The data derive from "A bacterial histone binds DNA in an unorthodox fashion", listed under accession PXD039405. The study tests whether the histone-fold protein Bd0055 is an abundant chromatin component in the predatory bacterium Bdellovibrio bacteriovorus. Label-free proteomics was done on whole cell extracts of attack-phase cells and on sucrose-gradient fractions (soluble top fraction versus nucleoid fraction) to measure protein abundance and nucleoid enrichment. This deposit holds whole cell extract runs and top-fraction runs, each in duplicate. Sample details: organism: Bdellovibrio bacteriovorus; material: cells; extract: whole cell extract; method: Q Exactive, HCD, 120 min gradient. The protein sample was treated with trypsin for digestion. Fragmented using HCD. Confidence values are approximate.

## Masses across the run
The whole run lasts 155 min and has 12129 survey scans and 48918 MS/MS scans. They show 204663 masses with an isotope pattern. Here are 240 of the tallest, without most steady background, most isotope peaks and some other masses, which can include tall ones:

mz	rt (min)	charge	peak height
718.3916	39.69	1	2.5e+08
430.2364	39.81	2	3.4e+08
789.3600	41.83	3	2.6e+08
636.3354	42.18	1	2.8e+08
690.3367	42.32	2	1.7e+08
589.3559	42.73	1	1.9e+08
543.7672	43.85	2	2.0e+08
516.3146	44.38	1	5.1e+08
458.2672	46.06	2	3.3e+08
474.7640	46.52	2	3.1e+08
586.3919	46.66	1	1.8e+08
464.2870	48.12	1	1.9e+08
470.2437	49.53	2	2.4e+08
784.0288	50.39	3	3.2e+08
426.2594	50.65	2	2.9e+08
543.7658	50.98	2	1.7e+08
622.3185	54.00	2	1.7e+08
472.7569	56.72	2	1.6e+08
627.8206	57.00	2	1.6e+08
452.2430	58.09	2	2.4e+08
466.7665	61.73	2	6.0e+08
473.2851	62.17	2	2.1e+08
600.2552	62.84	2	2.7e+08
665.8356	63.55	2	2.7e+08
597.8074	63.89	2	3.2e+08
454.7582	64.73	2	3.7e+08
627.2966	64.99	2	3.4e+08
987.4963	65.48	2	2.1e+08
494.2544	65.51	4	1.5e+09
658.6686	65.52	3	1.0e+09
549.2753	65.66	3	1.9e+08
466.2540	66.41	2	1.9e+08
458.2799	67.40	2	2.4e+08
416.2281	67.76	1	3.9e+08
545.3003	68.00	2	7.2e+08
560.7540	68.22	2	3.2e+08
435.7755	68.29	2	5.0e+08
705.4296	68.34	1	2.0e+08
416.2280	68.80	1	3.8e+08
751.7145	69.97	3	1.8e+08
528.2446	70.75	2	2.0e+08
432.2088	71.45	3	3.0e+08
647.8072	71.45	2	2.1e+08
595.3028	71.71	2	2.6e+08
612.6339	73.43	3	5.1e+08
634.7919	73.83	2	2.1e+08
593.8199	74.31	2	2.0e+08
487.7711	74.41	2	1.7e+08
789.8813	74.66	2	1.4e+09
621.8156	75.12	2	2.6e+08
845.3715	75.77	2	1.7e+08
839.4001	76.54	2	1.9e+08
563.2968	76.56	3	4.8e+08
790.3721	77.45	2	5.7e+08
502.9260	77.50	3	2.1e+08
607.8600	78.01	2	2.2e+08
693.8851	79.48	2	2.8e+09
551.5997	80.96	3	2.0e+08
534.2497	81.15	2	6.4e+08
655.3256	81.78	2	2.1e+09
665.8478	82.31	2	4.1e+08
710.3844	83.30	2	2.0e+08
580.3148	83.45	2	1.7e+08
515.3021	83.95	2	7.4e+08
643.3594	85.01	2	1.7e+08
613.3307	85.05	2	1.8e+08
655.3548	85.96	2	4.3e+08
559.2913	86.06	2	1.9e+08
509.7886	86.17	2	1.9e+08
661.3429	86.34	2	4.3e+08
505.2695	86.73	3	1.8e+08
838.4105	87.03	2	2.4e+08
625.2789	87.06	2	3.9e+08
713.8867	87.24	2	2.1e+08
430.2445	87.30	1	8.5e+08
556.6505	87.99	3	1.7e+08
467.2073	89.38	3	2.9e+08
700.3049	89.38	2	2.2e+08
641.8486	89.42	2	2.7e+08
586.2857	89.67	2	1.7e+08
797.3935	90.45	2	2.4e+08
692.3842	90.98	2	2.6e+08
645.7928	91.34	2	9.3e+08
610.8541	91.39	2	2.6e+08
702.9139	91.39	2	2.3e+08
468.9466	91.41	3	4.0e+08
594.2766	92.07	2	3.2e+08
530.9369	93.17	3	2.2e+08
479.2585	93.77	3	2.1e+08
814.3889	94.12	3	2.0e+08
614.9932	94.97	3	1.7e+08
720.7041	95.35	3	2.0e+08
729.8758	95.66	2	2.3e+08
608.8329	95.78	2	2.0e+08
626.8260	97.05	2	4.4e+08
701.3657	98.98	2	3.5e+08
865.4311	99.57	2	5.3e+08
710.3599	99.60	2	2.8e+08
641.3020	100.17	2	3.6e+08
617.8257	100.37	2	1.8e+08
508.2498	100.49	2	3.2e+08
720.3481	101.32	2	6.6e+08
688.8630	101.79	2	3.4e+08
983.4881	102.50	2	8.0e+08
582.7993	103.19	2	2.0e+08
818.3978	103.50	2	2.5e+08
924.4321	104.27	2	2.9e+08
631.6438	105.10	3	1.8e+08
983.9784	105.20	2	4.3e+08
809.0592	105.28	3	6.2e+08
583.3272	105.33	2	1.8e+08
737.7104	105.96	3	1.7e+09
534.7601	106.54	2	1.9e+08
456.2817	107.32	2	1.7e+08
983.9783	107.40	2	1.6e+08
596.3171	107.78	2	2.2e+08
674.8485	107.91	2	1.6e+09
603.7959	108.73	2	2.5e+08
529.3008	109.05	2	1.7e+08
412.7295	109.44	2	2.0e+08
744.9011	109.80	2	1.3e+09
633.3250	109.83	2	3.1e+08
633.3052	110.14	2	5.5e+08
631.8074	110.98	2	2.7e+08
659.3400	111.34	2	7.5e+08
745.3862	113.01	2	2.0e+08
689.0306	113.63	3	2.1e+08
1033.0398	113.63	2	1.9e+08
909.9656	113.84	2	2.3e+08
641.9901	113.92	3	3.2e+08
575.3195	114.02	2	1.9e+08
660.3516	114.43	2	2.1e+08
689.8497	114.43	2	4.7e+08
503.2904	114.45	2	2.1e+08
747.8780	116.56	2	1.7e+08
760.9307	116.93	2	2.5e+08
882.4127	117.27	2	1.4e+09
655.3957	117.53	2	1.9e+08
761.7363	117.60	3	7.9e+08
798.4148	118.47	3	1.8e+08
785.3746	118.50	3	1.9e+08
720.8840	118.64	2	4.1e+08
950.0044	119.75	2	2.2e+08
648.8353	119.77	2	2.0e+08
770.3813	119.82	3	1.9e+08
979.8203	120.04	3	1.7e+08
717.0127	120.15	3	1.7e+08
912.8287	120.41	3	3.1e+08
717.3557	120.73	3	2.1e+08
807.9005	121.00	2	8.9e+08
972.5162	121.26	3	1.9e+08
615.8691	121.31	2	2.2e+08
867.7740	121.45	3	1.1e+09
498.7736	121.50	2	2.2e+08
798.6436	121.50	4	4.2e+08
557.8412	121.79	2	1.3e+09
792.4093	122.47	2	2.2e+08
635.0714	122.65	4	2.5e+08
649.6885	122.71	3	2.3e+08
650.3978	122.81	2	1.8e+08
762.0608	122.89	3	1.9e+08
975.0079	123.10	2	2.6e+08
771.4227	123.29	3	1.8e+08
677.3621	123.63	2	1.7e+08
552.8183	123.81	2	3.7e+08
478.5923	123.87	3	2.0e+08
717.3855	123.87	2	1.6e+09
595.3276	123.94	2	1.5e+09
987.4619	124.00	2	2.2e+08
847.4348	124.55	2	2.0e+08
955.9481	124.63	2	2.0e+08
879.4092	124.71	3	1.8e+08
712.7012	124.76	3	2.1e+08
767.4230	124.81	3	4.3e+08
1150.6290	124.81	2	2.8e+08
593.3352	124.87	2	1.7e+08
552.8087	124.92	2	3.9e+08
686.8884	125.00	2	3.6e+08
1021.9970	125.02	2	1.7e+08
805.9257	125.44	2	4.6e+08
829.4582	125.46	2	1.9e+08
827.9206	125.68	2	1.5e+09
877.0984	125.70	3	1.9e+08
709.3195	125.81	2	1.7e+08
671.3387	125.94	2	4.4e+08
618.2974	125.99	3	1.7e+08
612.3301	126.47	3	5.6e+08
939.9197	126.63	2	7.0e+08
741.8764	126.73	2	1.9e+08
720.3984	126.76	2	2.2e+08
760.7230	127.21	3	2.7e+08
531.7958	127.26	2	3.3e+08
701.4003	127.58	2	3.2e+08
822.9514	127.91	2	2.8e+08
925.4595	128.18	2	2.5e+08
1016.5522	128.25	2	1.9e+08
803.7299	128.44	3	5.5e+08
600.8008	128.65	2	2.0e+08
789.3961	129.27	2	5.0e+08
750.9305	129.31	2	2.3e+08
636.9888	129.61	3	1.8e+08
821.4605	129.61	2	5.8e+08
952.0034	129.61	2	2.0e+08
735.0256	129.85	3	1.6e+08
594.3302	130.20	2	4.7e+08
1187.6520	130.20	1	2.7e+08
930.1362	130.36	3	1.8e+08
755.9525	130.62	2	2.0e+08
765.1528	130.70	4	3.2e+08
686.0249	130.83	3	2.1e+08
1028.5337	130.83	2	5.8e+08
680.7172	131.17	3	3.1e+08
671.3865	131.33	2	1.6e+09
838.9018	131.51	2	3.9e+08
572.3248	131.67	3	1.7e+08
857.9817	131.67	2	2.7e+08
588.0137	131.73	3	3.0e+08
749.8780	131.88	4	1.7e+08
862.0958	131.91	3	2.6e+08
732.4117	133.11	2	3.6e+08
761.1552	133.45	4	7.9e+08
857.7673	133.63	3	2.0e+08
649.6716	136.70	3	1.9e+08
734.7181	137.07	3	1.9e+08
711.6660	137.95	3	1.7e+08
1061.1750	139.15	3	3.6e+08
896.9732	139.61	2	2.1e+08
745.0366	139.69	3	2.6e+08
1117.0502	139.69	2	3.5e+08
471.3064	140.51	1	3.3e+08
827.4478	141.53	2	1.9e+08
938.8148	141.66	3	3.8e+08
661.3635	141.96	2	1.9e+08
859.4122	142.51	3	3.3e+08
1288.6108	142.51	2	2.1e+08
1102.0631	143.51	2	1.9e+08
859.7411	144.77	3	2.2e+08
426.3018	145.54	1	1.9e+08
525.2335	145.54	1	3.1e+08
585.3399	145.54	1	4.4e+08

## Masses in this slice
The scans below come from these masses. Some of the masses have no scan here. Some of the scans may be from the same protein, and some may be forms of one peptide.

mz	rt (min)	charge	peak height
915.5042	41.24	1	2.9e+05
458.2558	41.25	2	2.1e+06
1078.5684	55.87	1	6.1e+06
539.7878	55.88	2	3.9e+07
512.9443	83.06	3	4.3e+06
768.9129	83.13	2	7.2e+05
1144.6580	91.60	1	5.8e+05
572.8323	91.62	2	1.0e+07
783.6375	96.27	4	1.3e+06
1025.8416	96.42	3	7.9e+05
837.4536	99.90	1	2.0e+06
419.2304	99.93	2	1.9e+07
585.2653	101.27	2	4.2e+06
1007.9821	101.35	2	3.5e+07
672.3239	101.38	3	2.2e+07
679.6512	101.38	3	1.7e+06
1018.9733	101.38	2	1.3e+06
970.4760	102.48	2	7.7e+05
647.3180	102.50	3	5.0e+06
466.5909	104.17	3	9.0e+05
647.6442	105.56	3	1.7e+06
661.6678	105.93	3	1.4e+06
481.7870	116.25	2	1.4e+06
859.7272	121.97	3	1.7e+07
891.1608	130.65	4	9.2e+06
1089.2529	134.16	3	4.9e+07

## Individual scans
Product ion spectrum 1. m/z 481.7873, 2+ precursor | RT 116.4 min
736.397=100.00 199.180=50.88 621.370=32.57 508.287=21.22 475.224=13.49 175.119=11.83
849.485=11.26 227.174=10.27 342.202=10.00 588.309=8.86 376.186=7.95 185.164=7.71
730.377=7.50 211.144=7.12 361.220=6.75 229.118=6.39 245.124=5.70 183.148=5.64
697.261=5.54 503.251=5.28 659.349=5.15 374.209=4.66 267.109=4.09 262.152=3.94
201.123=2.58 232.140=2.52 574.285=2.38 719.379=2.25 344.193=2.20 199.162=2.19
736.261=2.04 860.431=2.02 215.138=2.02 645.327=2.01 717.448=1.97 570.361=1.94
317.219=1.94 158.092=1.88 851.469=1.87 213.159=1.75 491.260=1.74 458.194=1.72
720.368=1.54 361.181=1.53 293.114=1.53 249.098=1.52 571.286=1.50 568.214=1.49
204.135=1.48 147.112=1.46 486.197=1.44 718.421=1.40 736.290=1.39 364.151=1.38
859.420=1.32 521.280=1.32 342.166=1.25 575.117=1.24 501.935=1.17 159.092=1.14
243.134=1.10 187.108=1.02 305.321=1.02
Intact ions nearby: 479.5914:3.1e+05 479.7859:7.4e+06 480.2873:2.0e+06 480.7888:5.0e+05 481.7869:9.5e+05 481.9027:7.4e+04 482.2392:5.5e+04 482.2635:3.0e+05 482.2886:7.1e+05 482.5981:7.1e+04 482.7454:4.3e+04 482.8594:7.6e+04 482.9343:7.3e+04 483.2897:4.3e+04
Best candidate: LIDLFVSR (confidence 99%)
Protein: Putative haloacid dehalogenase-like hydrolase (Bd0205, Q6MR89)
Fragment matches:
158.092  y_1-NH3+
175.119  y_1+
187.108  int. VS
199.180  a_2+
201.123  int. ID-CO
227.174  b_2+
229.118  int. ID
245.124  y_2-NH3+
262.152  y_2+
342.202  b_3+
344.193  y_3-NH3+
361.220  y_3+
376.186  int. DLF
491.260  y_4-NH3+
508.287  y_4+
621.370  y_5+
719.379  y_6-NH3+
736.397  y_6+
849.485  y_7+

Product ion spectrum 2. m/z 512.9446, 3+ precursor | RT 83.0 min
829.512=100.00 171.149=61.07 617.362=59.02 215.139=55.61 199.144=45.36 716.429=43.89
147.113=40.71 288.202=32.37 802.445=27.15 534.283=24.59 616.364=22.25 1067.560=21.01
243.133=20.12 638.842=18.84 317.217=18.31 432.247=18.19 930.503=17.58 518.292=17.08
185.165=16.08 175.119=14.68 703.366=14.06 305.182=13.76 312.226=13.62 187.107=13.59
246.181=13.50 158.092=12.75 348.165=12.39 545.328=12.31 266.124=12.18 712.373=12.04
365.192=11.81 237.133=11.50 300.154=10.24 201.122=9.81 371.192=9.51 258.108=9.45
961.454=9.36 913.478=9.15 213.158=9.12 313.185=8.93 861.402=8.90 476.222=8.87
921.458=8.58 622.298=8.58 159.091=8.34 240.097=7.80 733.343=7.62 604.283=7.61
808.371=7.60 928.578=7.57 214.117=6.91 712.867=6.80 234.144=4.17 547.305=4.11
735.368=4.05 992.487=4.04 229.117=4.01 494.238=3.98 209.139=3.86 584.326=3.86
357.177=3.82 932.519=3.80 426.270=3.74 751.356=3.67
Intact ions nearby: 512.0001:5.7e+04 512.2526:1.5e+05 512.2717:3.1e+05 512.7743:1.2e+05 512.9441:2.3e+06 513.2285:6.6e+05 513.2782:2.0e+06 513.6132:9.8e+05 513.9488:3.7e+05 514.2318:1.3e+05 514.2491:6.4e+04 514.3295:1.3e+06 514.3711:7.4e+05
Best candidate: LEQVHQWAIDAVK (confidence 99%)
Protein: Putative haloacid dehalogenase-like hydrolase (Bd0205, Q6MR89)
Fragment matches:
147.113  y_1+
159.091  W immonium
215.139  a_2+
243.133  b_2+
246.181  y_2+
300.154  int. AID
317.217  y_3+
357.177  int. EQV
365.192  int. QVH
371.192  b_3+
432.247  y_4+
494.238  int. EQVH
534.283  y_9++
545.328  y_5+
616.364  y_6+
638.842  y_11-H2O++
703.366  y_12-H2O++
712.373  y_12++
802.445  y_7+
913.478  y_8-NH3+
921.458  b_7+
930.503  y_8+
992.487  b_8+
1067.560  y_9+

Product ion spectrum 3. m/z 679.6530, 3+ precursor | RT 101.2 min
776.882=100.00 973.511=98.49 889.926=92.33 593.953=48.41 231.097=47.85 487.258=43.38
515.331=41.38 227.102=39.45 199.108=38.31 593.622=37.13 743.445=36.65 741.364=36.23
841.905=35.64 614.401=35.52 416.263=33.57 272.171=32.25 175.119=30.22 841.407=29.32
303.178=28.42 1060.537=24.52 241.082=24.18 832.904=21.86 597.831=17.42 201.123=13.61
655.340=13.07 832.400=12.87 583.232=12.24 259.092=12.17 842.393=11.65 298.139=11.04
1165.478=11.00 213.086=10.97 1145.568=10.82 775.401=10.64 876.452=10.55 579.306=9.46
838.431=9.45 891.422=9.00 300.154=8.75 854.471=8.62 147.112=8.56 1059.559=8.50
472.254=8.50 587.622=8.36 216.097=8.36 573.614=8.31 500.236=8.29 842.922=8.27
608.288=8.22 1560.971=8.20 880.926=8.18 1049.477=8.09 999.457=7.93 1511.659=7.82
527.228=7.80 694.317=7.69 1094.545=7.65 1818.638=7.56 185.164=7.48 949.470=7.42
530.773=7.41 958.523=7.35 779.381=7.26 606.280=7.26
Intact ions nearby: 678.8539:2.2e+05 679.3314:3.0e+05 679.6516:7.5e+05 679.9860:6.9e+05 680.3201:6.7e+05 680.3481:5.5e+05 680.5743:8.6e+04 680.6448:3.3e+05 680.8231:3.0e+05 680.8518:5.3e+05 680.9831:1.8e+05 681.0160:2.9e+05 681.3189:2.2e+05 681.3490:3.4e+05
Best candidate: EEPEAGDDITSQEVVLGAR, carrying a sodium ion in place of a proton (+21.982 Da) at an undetermined site (confidence 90%)
Protein: Porin (Bd0459, Q6MQK7)
Fragment matches:
175.119  y_1+
199.108  int. EP-CO
216.097  int. SQ
227.102  int. EP
231.097  a_2+
241.082  b_2-H2O+
259.092  b_2+
298.139  int. PEA
303.178  y_3+
416.263  y_4+
515.331  y_5+
593.622  y_17+++
593.953  y_17+++ isotope
614.401  y_6+
655.340  y_12++
741.364  y_14++
743.445  y_7+
776.882  y_15++
832.400  y_16-H2O++
832.904  y_16-H2O++ isotope
841.407  y_16++
841.905  y_16++ isotope
854.471  y_8-NH3+
880.926  y_17-H2O++
889.926  y_17++
958.523  y_9+

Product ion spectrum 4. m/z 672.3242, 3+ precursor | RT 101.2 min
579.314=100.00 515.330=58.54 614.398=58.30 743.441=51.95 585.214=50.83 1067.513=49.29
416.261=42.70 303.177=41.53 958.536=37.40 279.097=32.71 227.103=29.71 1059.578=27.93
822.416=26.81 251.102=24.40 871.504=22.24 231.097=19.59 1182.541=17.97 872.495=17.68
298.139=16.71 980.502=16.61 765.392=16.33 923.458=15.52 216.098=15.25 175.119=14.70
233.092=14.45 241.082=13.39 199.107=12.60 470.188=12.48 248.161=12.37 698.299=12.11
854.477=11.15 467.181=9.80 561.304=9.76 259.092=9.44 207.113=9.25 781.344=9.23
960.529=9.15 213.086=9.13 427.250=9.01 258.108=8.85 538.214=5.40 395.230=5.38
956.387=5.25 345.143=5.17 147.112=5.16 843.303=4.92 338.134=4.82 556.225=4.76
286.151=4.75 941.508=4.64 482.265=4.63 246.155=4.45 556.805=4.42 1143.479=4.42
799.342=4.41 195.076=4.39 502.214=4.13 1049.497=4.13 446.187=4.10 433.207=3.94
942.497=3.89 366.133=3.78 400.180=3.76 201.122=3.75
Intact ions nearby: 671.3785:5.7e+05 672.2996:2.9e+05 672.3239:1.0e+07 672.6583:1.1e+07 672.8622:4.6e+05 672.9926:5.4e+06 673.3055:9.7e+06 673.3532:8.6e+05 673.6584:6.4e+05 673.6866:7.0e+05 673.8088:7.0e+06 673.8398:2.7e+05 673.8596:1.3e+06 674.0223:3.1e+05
Compared with scan 3, this peptide measures about 21.99 Da lighter. Shared peaks include scan 3's b_2+, y_1+, y_3+, y_4+, y_5+, y_6+, y_7+ and y_9+.
Best candidate: EEPEAGDDITSQEVVLGAR (confidence 99%)
Protein: Porin (Bd0459, Q6MQK7)
Fragment matches:
175.119  y_1+
199.107  int. EP-CO
216.098  int. SQ
227.103  int. EP
231.097  a_2+
241.082  b_2-H2O+
246.155  y_2+
258.108  int. QE
259.092  b_2+
286.151  y_3-NH3+
298.139  int. PEA
303.177  y_3+
338.134  b_3-H2O+
345.143  int. SQE
416.261  y_4+
427.250  y_8-H2O++
446.187  int. TSQE
467.181  b_4-H2O+
470.188  int. PEAGD
515.330  y_5+
538.214  b_5-H2O+
556.225  b_5+
585.214  int. PEAGDD
614.398  y_6+
743.441  y_7+
843.303  b_8+
854.477  y_8-NH3+
871.504  y_8+
941.508  y_9-NH3+
956.387  b_9+
958.536  y_9+
1059.578  y_10+
Probably co-isolated: YDSGTGWPSFTK, charge 2, m/z 673.31; its peaks: y_1+ 147.112, y_2+ 248.161, b_2+ 279.097, y_3+ 395.230, y_5+ 579.314, y_6+ 765.392, y_7+ 822.416, y_8+ 923.458, y_10+ 1067.513, y_11+ 1182.541

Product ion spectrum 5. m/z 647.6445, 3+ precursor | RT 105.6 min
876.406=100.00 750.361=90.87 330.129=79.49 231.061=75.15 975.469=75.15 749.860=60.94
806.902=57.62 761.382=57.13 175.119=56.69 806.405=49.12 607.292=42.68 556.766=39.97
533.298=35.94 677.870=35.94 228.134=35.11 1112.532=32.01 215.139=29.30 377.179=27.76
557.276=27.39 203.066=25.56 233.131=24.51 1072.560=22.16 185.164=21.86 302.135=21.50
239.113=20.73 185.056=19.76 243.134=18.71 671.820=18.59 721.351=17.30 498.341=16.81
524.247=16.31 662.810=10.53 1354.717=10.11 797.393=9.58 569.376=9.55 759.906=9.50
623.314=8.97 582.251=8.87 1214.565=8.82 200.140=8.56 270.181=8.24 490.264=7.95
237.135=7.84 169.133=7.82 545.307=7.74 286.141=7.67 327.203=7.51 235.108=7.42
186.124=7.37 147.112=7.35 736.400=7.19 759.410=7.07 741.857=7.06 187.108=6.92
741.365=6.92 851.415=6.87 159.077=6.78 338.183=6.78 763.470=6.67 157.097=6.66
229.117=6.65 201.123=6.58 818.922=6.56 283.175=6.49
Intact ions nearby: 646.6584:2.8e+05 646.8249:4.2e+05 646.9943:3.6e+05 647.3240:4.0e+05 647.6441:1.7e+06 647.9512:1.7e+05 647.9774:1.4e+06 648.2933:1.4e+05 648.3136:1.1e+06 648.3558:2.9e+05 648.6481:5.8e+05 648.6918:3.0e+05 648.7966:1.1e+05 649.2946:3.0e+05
Best candidate: DDVLGVETHVDN(+0.98)GVISDR (confidence 90%)
Protein: Putative haloacid dehalogenase-like hydrolase (Bd0205, Q6MR89)
Fragment matches:
157.097  int. GV
175.119  y_1+
201.123  int. IS
203.066  a_2+
229.117  int. VE
231.061  b_2+
237.135  int. HV
239.113  int. TH
270.181  int. VLG
286.141  int. GVE
302.135  a_3+
330.129  b_3+
338.183  int. THV
377.179  y_3+
490.264  y_4+
556.766  y_10++
607.292  y_11++
662.810  y_12-H2O++
671.820  y_12++
721.351  y_13++
749.860  y_14++
750.361  y_14++ isotope
761.382  y_7+
797.393  y_15-H2O++
806.405  y_15++
806.902  y_15++ isotope
876.406  y_8+
975.469  y_9+
1112.532  y_10+

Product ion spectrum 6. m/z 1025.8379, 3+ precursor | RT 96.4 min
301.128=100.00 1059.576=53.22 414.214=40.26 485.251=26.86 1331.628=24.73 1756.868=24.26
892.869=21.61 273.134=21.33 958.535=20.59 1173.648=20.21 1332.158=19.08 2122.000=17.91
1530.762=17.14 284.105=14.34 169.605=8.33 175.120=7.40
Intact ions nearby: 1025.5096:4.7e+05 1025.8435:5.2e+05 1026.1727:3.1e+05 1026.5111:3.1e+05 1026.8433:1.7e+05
Relative to scan 4, this peptide measures about 1060.54 Da heavier. Shared peaks include scan 4's y_1+, y_9+ and y_10+.
Best candidate: YHLAYAN(+0.98)VKEEPEAGDDITSQEVVLGAR (confidence 55%) / YHLAYANVKEEPEAGDDITSQEVVLGAR selected as M+1 (confidence 35%)
Protein: Porin (Bd0459, Q6MQK7)
Fragment matches (best match):
175.120  y_1+
273.134  a_2+
301.128  b_2+
414.214  b_3+
485.251  b_4+
958.535  y_9+
1059.576  y_10+
1331.628  y_25++
1530.762  y_15+
1756.868  y_17+

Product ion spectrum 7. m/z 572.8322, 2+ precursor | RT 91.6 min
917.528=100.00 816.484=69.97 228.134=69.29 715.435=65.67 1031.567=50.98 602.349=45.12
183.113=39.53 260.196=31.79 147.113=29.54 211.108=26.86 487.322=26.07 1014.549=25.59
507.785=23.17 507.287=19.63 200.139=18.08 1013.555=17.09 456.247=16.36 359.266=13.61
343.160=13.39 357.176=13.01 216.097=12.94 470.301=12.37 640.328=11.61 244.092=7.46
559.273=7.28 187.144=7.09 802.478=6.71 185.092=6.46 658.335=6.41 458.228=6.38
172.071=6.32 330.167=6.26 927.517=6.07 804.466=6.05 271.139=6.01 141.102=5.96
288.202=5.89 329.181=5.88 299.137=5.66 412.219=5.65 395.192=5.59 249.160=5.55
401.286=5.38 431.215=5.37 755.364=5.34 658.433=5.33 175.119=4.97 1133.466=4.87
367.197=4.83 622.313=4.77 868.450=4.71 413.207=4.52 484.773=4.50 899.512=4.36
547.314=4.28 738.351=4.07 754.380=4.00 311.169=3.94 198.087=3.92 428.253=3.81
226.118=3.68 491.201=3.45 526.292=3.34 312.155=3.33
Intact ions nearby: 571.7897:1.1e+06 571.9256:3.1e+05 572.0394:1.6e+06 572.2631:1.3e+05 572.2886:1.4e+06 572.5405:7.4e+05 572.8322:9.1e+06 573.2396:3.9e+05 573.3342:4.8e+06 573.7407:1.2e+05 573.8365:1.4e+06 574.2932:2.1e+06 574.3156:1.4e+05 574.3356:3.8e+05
Best candidate: INTTLDQVLK (confidence 99%)
Protein: Putative haloacid dehalogenase-like hydrolase (Bd0205, Q6MR89)
Fragment matches:
147.113  y_1+
198.087  int. NT-H2O
200.139  a_2+
211.108  b_2-NH3+
216.097  int. NT
228.134  b_2+
244.092  int. DQ
260.196  y_2+
311.169  b_3-H2O+
312.155  b_3-NH3+
329.181  b_3+
330.167  int. TLD
343.160  int. DQV
357.176  int. LDQ
359.266  y_3+
412.219  b_4-H2O+
413.207  b_4-NH3+
431.215  int. TTLD
456.247  int. LDQV
470.301  y_4-NH3+
487.322  y_4+
507.287  y_9-H2O++
507.785  y_9-H2O++ isotope
526.292  b_5-NH3+
602.349  y_5+
640.328  b_6-H2O+
658.335  b_6+
715.435  y_6+
816.484  y_7+
868.450  b_8-NH3+
899.512  y_8-H2O+
917.528  y_8+
1013.555  y_9-H2O+
1014.549  y_9-NH3+
1031.567  y_9+

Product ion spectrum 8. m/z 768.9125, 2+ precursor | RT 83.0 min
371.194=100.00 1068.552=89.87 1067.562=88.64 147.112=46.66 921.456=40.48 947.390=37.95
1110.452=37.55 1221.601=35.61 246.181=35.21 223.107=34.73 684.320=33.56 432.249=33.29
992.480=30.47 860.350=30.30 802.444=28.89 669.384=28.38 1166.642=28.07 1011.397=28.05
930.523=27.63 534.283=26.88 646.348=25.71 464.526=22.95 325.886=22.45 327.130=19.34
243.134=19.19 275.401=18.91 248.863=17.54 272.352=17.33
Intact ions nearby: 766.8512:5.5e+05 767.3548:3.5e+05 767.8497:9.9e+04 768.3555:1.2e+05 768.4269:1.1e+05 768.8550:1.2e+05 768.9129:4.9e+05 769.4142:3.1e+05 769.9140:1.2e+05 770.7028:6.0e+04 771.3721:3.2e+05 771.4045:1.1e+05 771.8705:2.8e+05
Same neutral mass as scan 2, in a different charge state and at about the same time. The peaks in common include scan 2's b_7+, b_8+, y_1+, y_2+, y_4+, y_7+, y_9+ and y_9++.
Best candidate: LEQVHQWAIDAVK (confidence 99%)
Protein: Putative haloacid dehalogenase-like hydrolase (Bd0205, Q6MR89)
Fragment matches:
147.112  y_1+
243.134  b_2+
246.181  y_2+
371.194  b_3+
432.249  y_4+
534.283  y_9++
802.444  y_7+
921.456  b_7+
992.480  b_8+
1067.562  y_9+
1166.642  y_10+

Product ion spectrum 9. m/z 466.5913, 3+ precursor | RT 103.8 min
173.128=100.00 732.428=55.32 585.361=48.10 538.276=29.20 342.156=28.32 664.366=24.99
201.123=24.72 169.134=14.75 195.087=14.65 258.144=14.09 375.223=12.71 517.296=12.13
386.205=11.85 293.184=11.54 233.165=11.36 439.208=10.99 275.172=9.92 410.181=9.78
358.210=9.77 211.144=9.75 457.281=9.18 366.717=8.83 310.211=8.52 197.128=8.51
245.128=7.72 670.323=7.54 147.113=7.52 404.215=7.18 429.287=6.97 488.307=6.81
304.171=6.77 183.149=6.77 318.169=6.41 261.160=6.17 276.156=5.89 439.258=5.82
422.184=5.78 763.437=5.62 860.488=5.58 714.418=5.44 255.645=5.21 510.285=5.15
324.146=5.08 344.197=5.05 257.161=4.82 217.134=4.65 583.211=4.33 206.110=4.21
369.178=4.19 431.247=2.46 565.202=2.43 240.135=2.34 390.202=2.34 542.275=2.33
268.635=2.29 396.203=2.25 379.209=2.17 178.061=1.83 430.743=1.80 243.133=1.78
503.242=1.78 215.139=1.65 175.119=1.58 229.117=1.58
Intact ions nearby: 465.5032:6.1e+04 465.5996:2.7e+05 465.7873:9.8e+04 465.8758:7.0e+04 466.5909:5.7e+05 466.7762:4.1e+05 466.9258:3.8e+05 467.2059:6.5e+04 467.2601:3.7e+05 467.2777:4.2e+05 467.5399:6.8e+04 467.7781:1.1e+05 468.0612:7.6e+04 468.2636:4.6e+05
Best candidate: GHFPVPVFLEQK (confidence 99%)
Protein: Putative haloacid dehalogenase-like hydrolase (Bd0205, Q6MR89)
Fragment matches:
147.113  y_1+
195.087  b_2+
257.161  y_2-H2O+
258.144  y_2-NH3+
275.172  y_2+
318.169  b_6++
324.146  b_3-H2O+
342.156  b_3+
344.197  int. FPV
386.205  y_3-H2O+
390.202  int. FLE
404.215  y_3+
430.743  y_7++
439.208  b_4+
457.281  int. PVFL
510.285  a_5+
517.296  y_4+
538.276  b_5+
664.366  y_5+
763.437  y_6+
860.488  y_7+
Probably co-isolated: SIFPLVEK, charge 2, m/z 466.78; its peaks: b_2+ 201.123, y_2+ 276.156, y_3+ 375.223, y_4+ 488.307, y_5+ 585.361, y_6+ 732.428

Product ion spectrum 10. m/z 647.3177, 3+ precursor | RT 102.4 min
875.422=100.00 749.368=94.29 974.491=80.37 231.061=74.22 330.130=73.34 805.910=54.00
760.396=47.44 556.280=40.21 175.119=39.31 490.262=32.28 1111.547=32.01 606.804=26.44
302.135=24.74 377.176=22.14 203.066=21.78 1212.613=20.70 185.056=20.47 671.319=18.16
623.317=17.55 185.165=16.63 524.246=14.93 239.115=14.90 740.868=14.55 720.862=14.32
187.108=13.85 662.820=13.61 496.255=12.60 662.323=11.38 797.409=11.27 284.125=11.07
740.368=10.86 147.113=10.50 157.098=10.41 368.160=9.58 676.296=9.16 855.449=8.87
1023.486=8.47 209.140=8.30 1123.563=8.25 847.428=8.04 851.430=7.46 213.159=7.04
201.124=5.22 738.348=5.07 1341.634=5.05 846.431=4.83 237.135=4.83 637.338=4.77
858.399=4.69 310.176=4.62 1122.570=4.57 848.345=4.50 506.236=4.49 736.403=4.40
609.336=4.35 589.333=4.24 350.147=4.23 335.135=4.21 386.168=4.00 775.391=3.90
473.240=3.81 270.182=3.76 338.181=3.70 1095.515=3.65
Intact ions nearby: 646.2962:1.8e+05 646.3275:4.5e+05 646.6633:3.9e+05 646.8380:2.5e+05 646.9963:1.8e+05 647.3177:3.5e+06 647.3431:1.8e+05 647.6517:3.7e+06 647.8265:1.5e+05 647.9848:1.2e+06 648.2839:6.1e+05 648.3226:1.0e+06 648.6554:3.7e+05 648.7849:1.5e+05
Compared with scan 5, this peptide measures about 0.98 Da lighter. Shared peaks include scan 5's b_2+, b_3+, y_1+, y_3+ and y_4+. Shifted by that mass, divided by the ion's charge: scan 5's y_7+ to 760.396, y_8+ to 875.422, y_9+ to 974.491, y_10+ to 1111.547, y_10++ to 556.280.
Best candidate: DDVLGVETHVDNGVISDR (confidence 99%)
Protein: Putative haloacid dehalogenase-like hydrolase (Bd0205, Q6MR89)
Fragment matches:
157.098  int. GV
175.119  y_1+
185.165  int. VL-CO
201.124  int. IS
203.066  a_2+
209.140  int. HV-CO
213.159  int. VL
231.061  b_2+
237.135  int. HV
239.115  int. TH
270.182  int. VLG
302.135  a_3+
330.130  b_3+
338.181  int. THV
377.176  y_3+
386.168  int. VDNG
473.240  y_4-NH3+
490.262  y_4+
556.280  y_10++
589.333  y_5+
606.804  y_11++
662.323  y_12-H2O++
662.820  y_12-NH3++
671.319  y_12++
720.862  y_13++
740.368  y_14-H2O++
740.868  y_14-NH3++
749.368  y_14++
760.396  y_7+
797.409  y_15-NH3++
805.910  y_15++
846.431  y_16-H2O++
855.449  y_16++
858.399  y_8-NH3+
875.422  y_8+
974.491  y_9+
1111.547  y_10+
1212.613  y_11+
1341.634  y_12+

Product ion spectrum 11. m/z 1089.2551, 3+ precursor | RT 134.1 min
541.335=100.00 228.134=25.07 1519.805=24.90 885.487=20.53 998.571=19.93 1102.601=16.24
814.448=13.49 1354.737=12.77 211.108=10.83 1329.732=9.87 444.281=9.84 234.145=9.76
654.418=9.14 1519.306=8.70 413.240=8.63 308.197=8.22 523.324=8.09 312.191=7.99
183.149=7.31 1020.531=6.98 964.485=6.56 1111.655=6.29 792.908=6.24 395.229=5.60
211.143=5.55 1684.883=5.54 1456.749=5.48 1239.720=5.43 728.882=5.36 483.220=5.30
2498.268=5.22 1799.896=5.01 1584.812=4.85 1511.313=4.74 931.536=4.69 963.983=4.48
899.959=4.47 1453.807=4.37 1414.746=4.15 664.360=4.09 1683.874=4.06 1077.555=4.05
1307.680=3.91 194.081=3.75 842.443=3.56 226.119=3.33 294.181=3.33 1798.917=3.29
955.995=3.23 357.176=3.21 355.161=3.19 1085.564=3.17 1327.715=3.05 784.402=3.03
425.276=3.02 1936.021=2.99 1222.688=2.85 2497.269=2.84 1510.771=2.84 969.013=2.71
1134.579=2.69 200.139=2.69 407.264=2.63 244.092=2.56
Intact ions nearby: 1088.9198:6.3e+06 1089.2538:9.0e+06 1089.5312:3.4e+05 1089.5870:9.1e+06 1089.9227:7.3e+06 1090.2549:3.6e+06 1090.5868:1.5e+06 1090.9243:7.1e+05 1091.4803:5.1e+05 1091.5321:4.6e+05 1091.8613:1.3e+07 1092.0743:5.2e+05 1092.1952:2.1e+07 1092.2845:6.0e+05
Best candidate: VQPLTLANALHGNPQEQVDQLLAC(+57.02)LPPISK selected as M+1 (confidence 90%)
Protein: FliG protein (fliG, Q6MPH8)
Fragment matches:
183.149  int. PL-CO
200.139  a_2+
211.108  b_2-NH3+
211.143  int. PL
226.119  int. QP
228.134  b_2+
234.145  y_2+
244.092  int. DQ
294.181  int. PLT-H2O
308.197  int. LPP
312.191  int. PLT
355.161  int. PQE
357.176  int. EQV
395.229  int. PPIS
425.276  int. PLTL
444.281  y_4+
483.220  int. PQEQ
523.324  y_5-H2O+
541.335  y_5+
654.418  y_6+
814.448  y_7+
842.443  b_16++
885.487  y_8+
998.571  y_9+
1077.555  b_20++
1111.655  y_10+
1222.688  y_11-NH3+
1239.720  y_11+
1329.732  b_13+
1354.737  y_12+
1453.807  y_13+
1519.306  y_28++
1519.805  y_28++ isotope
1683.874  b_16+
1684.883  b_16+ isotope
1936.021  y_17+

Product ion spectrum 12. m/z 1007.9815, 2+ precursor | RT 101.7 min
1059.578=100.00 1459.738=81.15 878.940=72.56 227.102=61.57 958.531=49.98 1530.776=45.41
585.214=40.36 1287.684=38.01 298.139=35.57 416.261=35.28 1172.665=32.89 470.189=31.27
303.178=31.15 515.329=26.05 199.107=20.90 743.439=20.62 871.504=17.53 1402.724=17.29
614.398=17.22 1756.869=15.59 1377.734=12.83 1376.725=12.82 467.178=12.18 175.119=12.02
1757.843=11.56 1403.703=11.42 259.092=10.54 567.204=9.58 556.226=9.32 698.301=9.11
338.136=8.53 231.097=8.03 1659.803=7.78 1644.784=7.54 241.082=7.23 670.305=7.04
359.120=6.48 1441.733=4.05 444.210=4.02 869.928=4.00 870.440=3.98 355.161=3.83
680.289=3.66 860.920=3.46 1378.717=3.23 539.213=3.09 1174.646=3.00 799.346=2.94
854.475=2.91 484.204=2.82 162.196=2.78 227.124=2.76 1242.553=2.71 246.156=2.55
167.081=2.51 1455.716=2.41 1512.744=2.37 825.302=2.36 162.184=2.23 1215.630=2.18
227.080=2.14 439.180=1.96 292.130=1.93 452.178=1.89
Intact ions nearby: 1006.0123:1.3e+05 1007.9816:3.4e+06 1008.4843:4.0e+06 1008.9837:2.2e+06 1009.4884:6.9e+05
The same neutral mass as scan 4, at another charge. The peaks in common include scan 4's y_3+, y_4+, y_5+, y_6+, y_7+, y_8+, y_9+ and y_10+.
Best candidate: EEPEAGDDITSQEVVLGAR (confidence 99%)
Protein: Porin (Bd0459, Q6MQK7)
Fragment matches:
175.119  y_1+
199.107  int. EP-CO
227.102  int. EP
231.097  a_2+
241.082  b_2-H2O+
246.156  y_2+
259.092  b_2+
298.139  int. PEA
303.178  y_3+
338.136  b_3-H2O+
355.161  int. PEAG
359.120  int. AGDD
416.261  y_4+
444.210  int. SQEV
467.178  b_4-H2O+
470.189  int. PEAGD
515.329  y_5+
556.226  b_5+
585.214  int. PEAGDD
614.398  y_6+
743.439  y_7+
854.475  y_8-NH3+
869.928  y_17-H2O++
871.504  y_8+
878.940  y_17++
958.531  y_9+
1059.578  y_10+
1172.665  y_11+
1287.684  y_12+
1402.724  y_13+
1441.733  y_14-H2O+
1459.738  y_14+
1530.776  y_15+
1756.869  y_17+

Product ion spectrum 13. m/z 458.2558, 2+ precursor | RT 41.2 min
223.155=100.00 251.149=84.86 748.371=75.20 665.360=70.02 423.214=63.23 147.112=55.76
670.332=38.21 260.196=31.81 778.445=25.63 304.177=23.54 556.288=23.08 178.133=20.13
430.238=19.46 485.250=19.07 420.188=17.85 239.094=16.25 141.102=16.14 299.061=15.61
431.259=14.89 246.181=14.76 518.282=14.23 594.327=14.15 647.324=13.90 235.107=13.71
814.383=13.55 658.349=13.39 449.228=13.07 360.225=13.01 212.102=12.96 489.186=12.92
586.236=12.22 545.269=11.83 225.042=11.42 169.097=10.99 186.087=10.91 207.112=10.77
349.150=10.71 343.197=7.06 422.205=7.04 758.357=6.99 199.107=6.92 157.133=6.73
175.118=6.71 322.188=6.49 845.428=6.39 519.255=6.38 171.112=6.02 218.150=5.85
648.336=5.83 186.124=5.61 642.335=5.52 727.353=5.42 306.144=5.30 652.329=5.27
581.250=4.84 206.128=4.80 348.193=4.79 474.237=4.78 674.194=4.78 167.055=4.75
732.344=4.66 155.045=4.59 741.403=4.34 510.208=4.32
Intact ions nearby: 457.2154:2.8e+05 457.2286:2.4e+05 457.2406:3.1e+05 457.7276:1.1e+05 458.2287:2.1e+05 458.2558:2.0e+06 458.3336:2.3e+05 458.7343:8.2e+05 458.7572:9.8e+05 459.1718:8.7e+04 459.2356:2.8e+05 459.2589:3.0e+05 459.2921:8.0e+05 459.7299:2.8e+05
Best candidate: HLAYANVK (confidence 99%)
Protein: Porin (Bd0459, Q6MQK7)
Fragment matches:
147.112  y_1+
186.087  int. AN
207.112  int. AY-CO
223.155  a_2+
235.107  int. AY
246.181  y_2+
251.149  b_2+
304.177  b_3-H2O+
306.144  int. AYA
322.188  b_3+
343.197  y_3-NH3+
348.193  int. LAY
349.150  int. YAN
360.225  y_3+
420.188  int. AYAN
431.259  y_4+
485.250  b_4+
556.288  b_5+
594.327  y_5+
642.335  a_6+
648.336  y_6-NH3+
665.360  y_6+
670.332  b_6+
778.445  y_7+

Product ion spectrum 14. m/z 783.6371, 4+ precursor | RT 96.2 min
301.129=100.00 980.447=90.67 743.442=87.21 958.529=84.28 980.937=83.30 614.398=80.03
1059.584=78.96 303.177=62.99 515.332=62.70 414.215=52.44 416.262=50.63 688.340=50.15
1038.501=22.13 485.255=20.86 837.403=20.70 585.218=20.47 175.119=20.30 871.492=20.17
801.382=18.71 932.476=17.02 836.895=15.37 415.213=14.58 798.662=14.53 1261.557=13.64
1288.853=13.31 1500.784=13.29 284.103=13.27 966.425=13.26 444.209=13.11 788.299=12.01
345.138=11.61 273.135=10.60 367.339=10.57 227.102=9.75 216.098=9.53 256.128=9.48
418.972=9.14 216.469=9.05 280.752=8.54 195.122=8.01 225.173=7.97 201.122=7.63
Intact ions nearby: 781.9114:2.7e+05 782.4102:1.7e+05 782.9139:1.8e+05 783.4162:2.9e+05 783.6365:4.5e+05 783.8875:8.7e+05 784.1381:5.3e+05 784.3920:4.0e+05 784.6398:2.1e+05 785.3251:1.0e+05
Compared with scan 4, the neutral mass is about 1116.57 Da heavier. Shared peaks include that scan's y_3+, y_4+, y_5+, y_6+, y_7+, y_8+, y_9+ and y_10+.
Best candidate: YHLAYANVK(+57.02)EEPEAGDDITSQEVVLGAR (confidence 70%)
Protein: Porin (Bd0459, Q6MQK7), if the peptide is right
Fragment matches:
175.119  y_1+
216.098  int. SQ
227.102  int. EP
273.135  a_2+
301.129  b_2+
303.177  y_3+
345.138  int. SQE
414.215  b_3+
416.262  y_4+
444.209  int. K(+57.02)EE
485.255  b_4+
515.332  y_5+
585.218  int. PEAGDD
614.398  y_6+
688.340  b_11++
743.442  y_7+
801.382  b_13++
836.895  b_14++
837.403  b_14++ isotope
871.492  y_8+
932.476  b_8+
958.529  y_9+
980.447  b_17++
1059.584  y_10+

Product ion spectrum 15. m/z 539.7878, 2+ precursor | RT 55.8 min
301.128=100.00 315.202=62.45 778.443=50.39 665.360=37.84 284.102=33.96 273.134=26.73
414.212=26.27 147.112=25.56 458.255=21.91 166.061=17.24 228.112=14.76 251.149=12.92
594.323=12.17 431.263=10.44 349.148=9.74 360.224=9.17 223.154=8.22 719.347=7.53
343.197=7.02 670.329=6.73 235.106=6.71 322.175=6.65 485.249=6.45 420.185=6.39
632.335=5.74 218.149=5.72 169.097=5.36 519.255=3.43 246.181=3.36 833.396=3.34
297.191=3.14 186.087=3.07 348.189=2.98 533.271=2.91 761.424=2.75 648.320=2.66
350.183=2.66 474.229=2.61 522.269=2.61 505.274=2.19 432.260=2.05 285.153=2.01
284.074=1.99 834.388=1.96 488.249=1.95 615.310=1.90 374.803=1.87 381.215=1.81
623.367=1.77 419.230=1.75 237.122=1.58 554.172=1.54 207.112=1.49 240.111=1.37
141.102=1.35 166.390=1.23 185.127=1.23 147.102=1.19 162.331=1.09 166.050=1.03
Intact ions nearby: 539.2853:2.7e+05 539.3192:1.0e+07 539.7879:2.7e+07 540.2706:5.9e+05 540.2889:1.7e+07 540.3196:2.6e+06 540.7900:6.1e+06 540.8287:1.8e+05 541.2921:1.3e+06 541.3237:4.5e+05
Relative to scan 13, this peptide measures about 163.06 Da heavier. Shared peaks include that scan's y_1+, y_2+, y_3+, y_4+, y_5+, y_6+ and y_7+. Shifted by that mass: scan 13's b_2+ to 414.212 (b_3+ here), b_3+ to 485.249 (b_4+ here), b_5+ to 719.347 (b_6+ here), b_6+ to 833.396 (b_7+ here).
Best candidate: YHLAYANVK (confidence 99%)
Protein: Porin (Bd0459, Q6MQK7)
Fragment matches:
147.112  y_1+
185.127  int. LA
186.087  int. AN
207.112  int. AY-CO
223.154  int. HL-CO
235.106  int. AY
246.181  y_2+
251.149  int. HL
273.134  a_2+
285.153  int. ANV
301.128  b_2+
343.197  y_3-NH3+
348.189  int. LAY
349.148  int. YAN
360.224  y_3+
381.215  y_7-NH3++
414.212  b_3+
419.230  int. LAYA
420.185  int. AYAN
431.263  y_4+
458.255  y_8++
485.249  b_4+
594.323  y_5+
665.360  y_6+
719.347  b_6+
761.424  y_7-NH3+
778.443  y_7+
833.396  b_7+

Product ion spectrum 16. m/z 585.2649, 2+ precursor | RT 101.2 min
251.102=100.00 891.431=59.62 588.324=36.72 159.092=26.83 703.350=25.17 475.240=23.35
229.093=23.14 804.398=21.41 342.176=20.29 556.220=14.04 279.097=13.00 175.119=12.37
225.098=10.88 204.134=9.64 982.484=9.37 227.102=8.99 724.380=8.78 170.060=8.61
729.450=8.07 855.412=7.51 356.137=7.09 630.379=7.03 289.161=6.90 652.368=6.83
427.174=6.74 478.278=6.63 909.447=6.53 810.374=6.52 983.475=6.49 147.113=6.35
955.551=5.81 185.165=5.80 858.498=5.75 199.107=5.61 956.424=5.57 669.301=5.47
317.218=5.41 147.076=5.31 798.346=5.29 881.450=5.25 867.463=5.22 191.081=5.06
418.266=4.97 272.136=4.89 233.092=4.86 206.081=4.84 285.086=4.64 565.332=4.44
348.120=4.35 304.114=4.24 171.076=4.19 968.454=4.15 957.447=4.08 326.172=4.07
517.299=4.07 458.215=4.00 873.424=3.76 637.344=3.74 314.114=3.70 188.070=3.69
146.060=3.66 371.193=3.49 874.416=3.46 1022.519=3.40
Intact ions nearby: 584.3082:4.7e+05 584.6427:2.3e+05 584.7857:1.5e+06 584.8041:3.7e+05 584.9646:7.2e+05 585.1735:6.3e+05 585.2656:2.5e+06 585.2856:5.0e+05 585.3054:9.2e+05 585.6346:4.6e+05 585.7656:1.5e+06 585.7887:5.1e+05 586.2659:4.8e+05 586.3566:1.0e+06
Best candidate: DYSTDIWNR (confidence 99%)
Protein: Putative haloacid dehalogenase-like hydrolase (Bd0205, Q6MR89)
Fragment matches:
159.092  W immonium
175.119  y_1+
251.102  a_2+
272.136  y_2-NH3+
279.097  b_2+
289.161  y_2+
304.114  int. STD
348.120  b_3-H2O+
458.215  y_3-NH3+
475.240  y_3+
588.324  y_4+
703.350  y_5+
804.398  y_6+
873.424  y_7-H2O+
891.431  y_7+
Probably co-isolated: SHMAELEPEVLEQIK, charge 3, m/z 584.97; its peaks: y_1+ 147.113, b_2+ 225.098, b_3+ 356.137, b_4+ 427.174, y_4+ 517.299, b_5+ 556.220, y_5+ 630.379, b_6+ 669.301, y_6+ 729.450, b_7+ 798.346, y_8+ 955.551

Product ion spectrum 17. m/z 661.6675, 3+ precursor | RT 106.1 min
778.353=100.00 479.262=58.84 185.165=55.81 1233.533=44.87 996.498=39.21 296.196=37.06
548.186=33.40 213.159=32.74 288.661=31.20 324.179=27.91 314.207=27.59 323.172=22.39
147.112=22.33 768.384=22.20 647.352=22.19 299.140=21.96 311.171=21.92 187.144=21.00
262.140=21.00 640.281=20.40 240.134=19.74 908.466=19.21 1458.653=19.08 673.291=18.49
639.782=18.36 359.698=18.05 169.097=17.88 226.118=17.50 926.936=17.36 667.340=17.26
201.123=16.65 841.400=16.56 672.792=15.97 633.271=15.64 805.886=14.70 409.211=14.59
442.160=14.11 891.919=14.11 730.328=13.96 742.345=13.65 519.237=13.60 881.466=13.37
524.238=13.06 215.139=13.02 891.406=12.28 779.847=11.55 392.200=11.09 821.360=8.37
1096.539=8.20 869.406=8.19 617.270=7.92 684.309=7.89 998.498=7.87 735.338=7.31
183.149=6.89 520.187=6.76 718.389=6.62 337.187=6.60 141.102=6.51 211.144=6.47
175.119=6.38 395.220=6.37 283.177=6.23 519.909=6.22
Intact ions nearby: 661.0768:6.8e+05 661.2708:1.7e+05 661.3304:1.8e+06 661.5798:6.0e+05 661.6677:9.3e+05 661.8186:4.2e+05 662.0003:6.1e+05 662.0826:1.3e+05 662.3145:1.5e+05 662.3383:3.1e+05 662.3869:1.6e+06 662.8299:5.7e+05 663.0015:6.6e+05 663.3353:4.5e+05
Best candidate: LVTLPPQPWEHYENMK selected as M+1 (confidence 99%)
Protein: Putative haloacid dehalogenase-like hydrolase (Bd0205, Q6MR89)
Fragment matches:
147.112  y_1+
185.165  a_2+
213.159  b_2+
296.196  b_3-H2O+
314.207  b_3+
323.172  int. PPQ
617.270  y_9++
672.792  y_10-NH3++
673.291  y_10-NH3++ isotope
778.353  y_12++
821.360  y_6+
1233.533  y_9+
1458.653  y_11+

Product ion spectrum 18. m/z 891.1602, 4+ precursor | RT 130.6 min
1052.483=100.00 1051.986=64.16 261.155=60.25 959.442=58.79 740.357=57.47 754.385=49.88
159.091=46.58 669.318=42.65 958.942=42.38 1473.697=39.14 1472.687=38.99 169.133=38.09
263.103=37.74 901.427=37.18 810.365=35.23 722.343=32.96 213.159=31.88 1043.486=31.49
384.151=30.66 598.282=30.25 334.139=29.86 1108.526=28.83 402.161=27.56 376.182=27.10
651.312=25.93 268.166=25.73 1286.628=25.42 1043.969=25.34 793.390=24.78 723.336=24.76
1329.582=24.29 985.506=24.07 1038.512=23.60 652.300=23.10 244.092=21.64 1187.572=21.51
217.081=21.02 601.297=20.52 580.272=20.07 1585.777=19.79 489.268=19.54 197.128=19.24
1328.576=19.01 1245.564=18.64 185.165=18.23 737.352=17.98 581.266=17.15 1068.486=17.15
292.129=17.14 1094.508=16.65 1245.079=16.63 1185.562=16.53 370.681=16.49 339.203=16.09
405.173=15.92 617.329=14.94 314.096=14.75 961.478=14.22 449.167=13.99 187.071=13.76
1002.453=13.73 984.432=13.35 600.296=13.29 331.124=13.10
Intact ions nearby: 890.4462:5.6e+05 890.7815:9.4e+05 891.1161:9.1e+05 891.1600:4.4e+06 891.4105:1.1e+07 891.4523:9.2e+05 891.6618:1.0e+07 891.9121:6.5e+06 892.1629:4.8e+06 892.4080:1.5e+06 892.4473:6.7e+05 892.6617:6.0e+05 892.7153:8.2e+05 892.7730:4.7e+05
Best candidate: QDSAPVAAFDADGTLWDTDLGETFFHHQIDNK (confidence 99%)
Protein: Putative haloacid dehalogenase-like hydrolase (Bd0205, Q6MR89)
Fragment matches:
159.091  W immonium
169.133  int. PV-CO
187.071  int. DA
197.128  int. PV
217.081  int. DT
244.092  b_2+
261.155  y_2+
263.103  int. FD
268.166  int. APV
314.096  b_3-NH3+
331.124  b_3+
334.139  int. AFD
339.203  int. APVA
376.182  y_3+
384.151  b_4-H2O+
402.161  b_4+
449.167  int. FDAD
489.268  y_4+
580.272  b_6-H2O+
598.282  b_6+
600.296  y_5-NH3+
601.297  int. PVAAFD
617.329  y_5+
651.312  b_7-H2O+
652.300  b_7-NH3+
669.318  b_7+
722.343  b_8-H2O+
723.336  b_8-NH3+
737.352  y_6-NH3+
740.357  b_8+
754.385  y_6+
793.390  y_13++
901.427  y_15++
958.942  y_16++
959.442  y_16++ isotope
984.432  b_10-H2O+
1002.453  b_10+
1038.512  y_8+
1051.986  y_17++
1052.483  y_17++ isotope
1108.526  y_18++
1245.079  y_21++
1286.628  y_10+
1328.576  b_14-H2O+
1329.582  b_14-H2O+ isotope
1472.687  y_12+
1473.697  y_12+ isotope
1585.777  y_13+

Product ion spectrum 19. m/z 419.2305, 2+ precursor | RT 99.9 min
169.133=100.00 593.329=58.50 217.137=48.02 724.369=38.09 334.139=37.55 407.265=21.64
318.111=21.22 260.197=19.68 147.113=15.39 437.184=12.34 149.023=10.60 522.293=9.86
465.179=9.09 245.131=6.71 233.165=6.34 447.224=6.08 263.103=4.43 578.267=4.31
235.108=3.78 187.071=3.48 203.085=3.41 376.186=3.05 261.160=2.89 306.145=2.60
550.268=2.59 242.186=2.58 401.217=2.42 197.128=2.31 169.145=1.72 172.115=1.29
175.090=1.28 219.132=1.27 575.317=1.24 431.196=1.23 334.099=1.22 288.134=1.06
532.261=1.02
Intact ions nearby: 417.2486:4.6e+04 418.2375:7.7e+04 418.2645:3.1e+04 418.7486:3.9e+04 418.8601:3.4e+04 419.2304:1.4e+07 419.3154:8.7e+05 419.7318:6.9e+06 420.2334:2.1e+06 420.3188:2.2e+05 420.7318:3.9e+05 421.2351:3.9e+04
Best candidate: LMADFLK (confidence 99%)
Protein: Porin (Bd0459, Q6MQK7)
Fragment matches:
147.113  y_1+
175.090  int. MA-CO
187.071  int. AD
203.085  int. MA
217.137  a_2+
233.165  int. FL-CO
235.108  int. DF-CO
242.186  y_2-H2O+
245.131  b_2+
260.197  y_2+
261.160  int. FL
263.103  int. DF
318.111  int. MAD
334.139  int. ADF
376.186  int. DFL
407.265  y_3+
431.196  b_4+
447.224  int. ADFL
465.179  int. MADF
522.293  y_4+
550.268  a_5+
575.317  y_5-H2O+
578.267  b_5+
593.329  y_5+
724.369  y_6+

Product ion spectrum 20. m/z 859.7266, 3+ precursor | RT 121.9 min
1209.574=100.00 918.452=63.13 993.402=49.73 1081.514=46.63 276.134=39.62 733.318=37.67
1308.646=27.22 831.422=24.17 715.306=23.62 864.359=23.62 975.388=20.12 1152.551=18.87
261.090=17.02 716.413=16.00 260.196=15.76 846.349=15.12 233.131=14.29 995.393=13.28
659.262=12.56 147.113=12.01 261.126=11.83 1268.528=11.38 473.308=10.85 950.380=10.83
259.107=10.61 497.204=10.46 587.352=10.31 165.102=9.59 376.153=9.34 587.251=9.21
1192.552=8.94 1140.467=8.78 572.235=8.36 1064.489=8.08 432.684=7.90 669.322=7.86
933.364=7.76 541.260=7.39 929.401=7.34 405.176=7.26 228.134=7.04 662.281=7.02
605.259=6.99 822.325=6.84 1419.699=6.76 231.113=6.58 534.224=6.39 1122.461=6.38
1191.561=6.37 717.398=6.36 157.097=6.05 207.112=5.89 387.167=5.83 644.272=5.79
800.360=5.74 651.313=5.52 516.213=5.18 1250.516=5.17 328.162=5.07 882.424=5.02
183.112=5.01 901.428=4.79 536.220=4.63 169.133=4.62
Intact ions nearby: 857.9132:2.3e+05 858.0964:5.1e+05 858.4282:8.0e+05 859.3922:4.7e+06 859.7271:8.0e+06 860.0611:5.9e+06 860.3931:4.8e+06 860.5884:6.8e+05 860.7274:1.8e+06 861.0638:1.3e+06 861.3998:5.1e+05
Best candidate: unknown

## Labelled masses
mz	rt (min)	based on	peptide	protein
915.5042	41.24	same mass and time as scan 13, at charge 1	HLAYANVK	Porin (Q6MQK7)
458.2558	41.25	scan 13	HLAYANVK	Porin (Q6MQK7)
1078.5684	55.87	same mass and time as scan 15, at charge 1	YHLAYANVK	Porin (Q6MQK7)
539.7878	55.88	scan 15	YHLAYANVK	Porin (Q6MQK7)
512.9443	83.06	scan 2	LEQVHQWAIDAVK	Putative haloacid dehalogenase-like hydrolase (Q6MR89)
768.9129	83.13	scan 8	LEQVHQWAIDAVK	Putative haloacid dehalogenase-like hydrolase (Q6MR89)
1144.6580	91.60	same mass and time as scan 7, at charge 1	INTTLDQVLK	Putative haloacid dehalogenase-like hydrolase (Q6MR89)
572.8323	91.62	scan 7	INTTLDQVLK	Putative haloacid dehalogenase-like hydrolase (Q6MR89)
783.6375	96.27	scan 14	YHLAYANVK(+57.02)EEPEAGDDITSQEVVLGAR (uncertain)	Porin (Q6MQK7), if the peptide is right
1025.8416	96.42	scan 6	YHLAYAN(+0.98)VKEEPEAGDDITSQEVVLGAR (uncertain)	Porin (Q6MQK7)
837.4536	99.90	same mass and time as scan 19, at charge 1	LMADFLK	Porin (Q6MQK7)
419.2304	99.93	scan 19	LMADFLK	Porin (Q6MQK7)
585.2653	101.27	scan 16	DYSTDIWNR	Putative haloacid dehalogenase-like hydrolase (Q6MR89)
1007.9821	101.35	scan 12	EEPEAGDDITSQEVVLGAR	Porin (Q6MQK7)
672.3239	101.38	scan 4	EEPEAGDDITSQEVVLGAR	Porin (Q6MQK7)
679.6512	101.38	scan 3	EEPEAGDDITSQEVVLGAR with a sodium ion in place of a proton (+21.982 Da); the site is not settled	Porin (Q6MQK7)
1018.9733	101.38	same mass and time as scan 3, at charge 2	EEPEAGDDITSQEVVLGAR and a sodium ion in place of a proton (+21.982 Da), position not fixed by the fragments	Porin (Q6MQK7)
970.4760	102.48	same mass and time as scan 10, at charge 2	DDVLGVETHVDNGVISDR	Putative haloacid dehalogenase-like hydrolase (Q6MR89)
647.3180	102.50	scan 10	DDVLGVETHVDNGVISDR	Putative haloacid dehalogenase-like hydrolase (Q6MR89)
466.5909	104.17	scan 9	GHFPVPVFLEQK	Putative haloacid dehalogenase-like hydrolase (Q6MR89)
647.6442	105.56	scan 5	DDVLGVETHVDN(+0.98)GVISDR	Putative haloacid dehalogenase-like hydrolase (Q6MR89)
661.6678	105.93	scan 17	LVTLPPQPWEHYENMK selected as M+1	Putative haloacid dehalogenase-like hydrolase (Q6MR89)
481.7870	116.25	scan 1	LIDLFVSR	Putative haloacid dehalogenase-like hydrolase (Q6MR89)
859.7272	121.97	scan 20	unknown	-
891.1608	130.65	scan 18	QDSAPVAAFDADGTLWDTDLGETFFHHQIDNK	Putative haloacid dehalogenase-like hydrolase (Q6MR89)
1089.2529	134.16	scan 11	VQPLTLANALHGNPQEQVDQLLAC(+57.02)LPPISK selected as M+1	fliG

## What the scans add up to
- Scans 1, 2, 5, 7, 8, 9, 10, 16, 17 and 18: 8 peptides of Putative haloacid dehalogenase-like hydrolase (Bd0205, Q6MR89). These scans cover residues 5-71, 91-115, 117-124 and 151-168 of its 247 residues.
- Scans 3, 4, 6, 12, 13, 15 and 19: 5 peptides of Porin (Bd0459, Q6MQK7). These scans cover residues 313-347 of its 347 residues. Scan 14 may belong here too.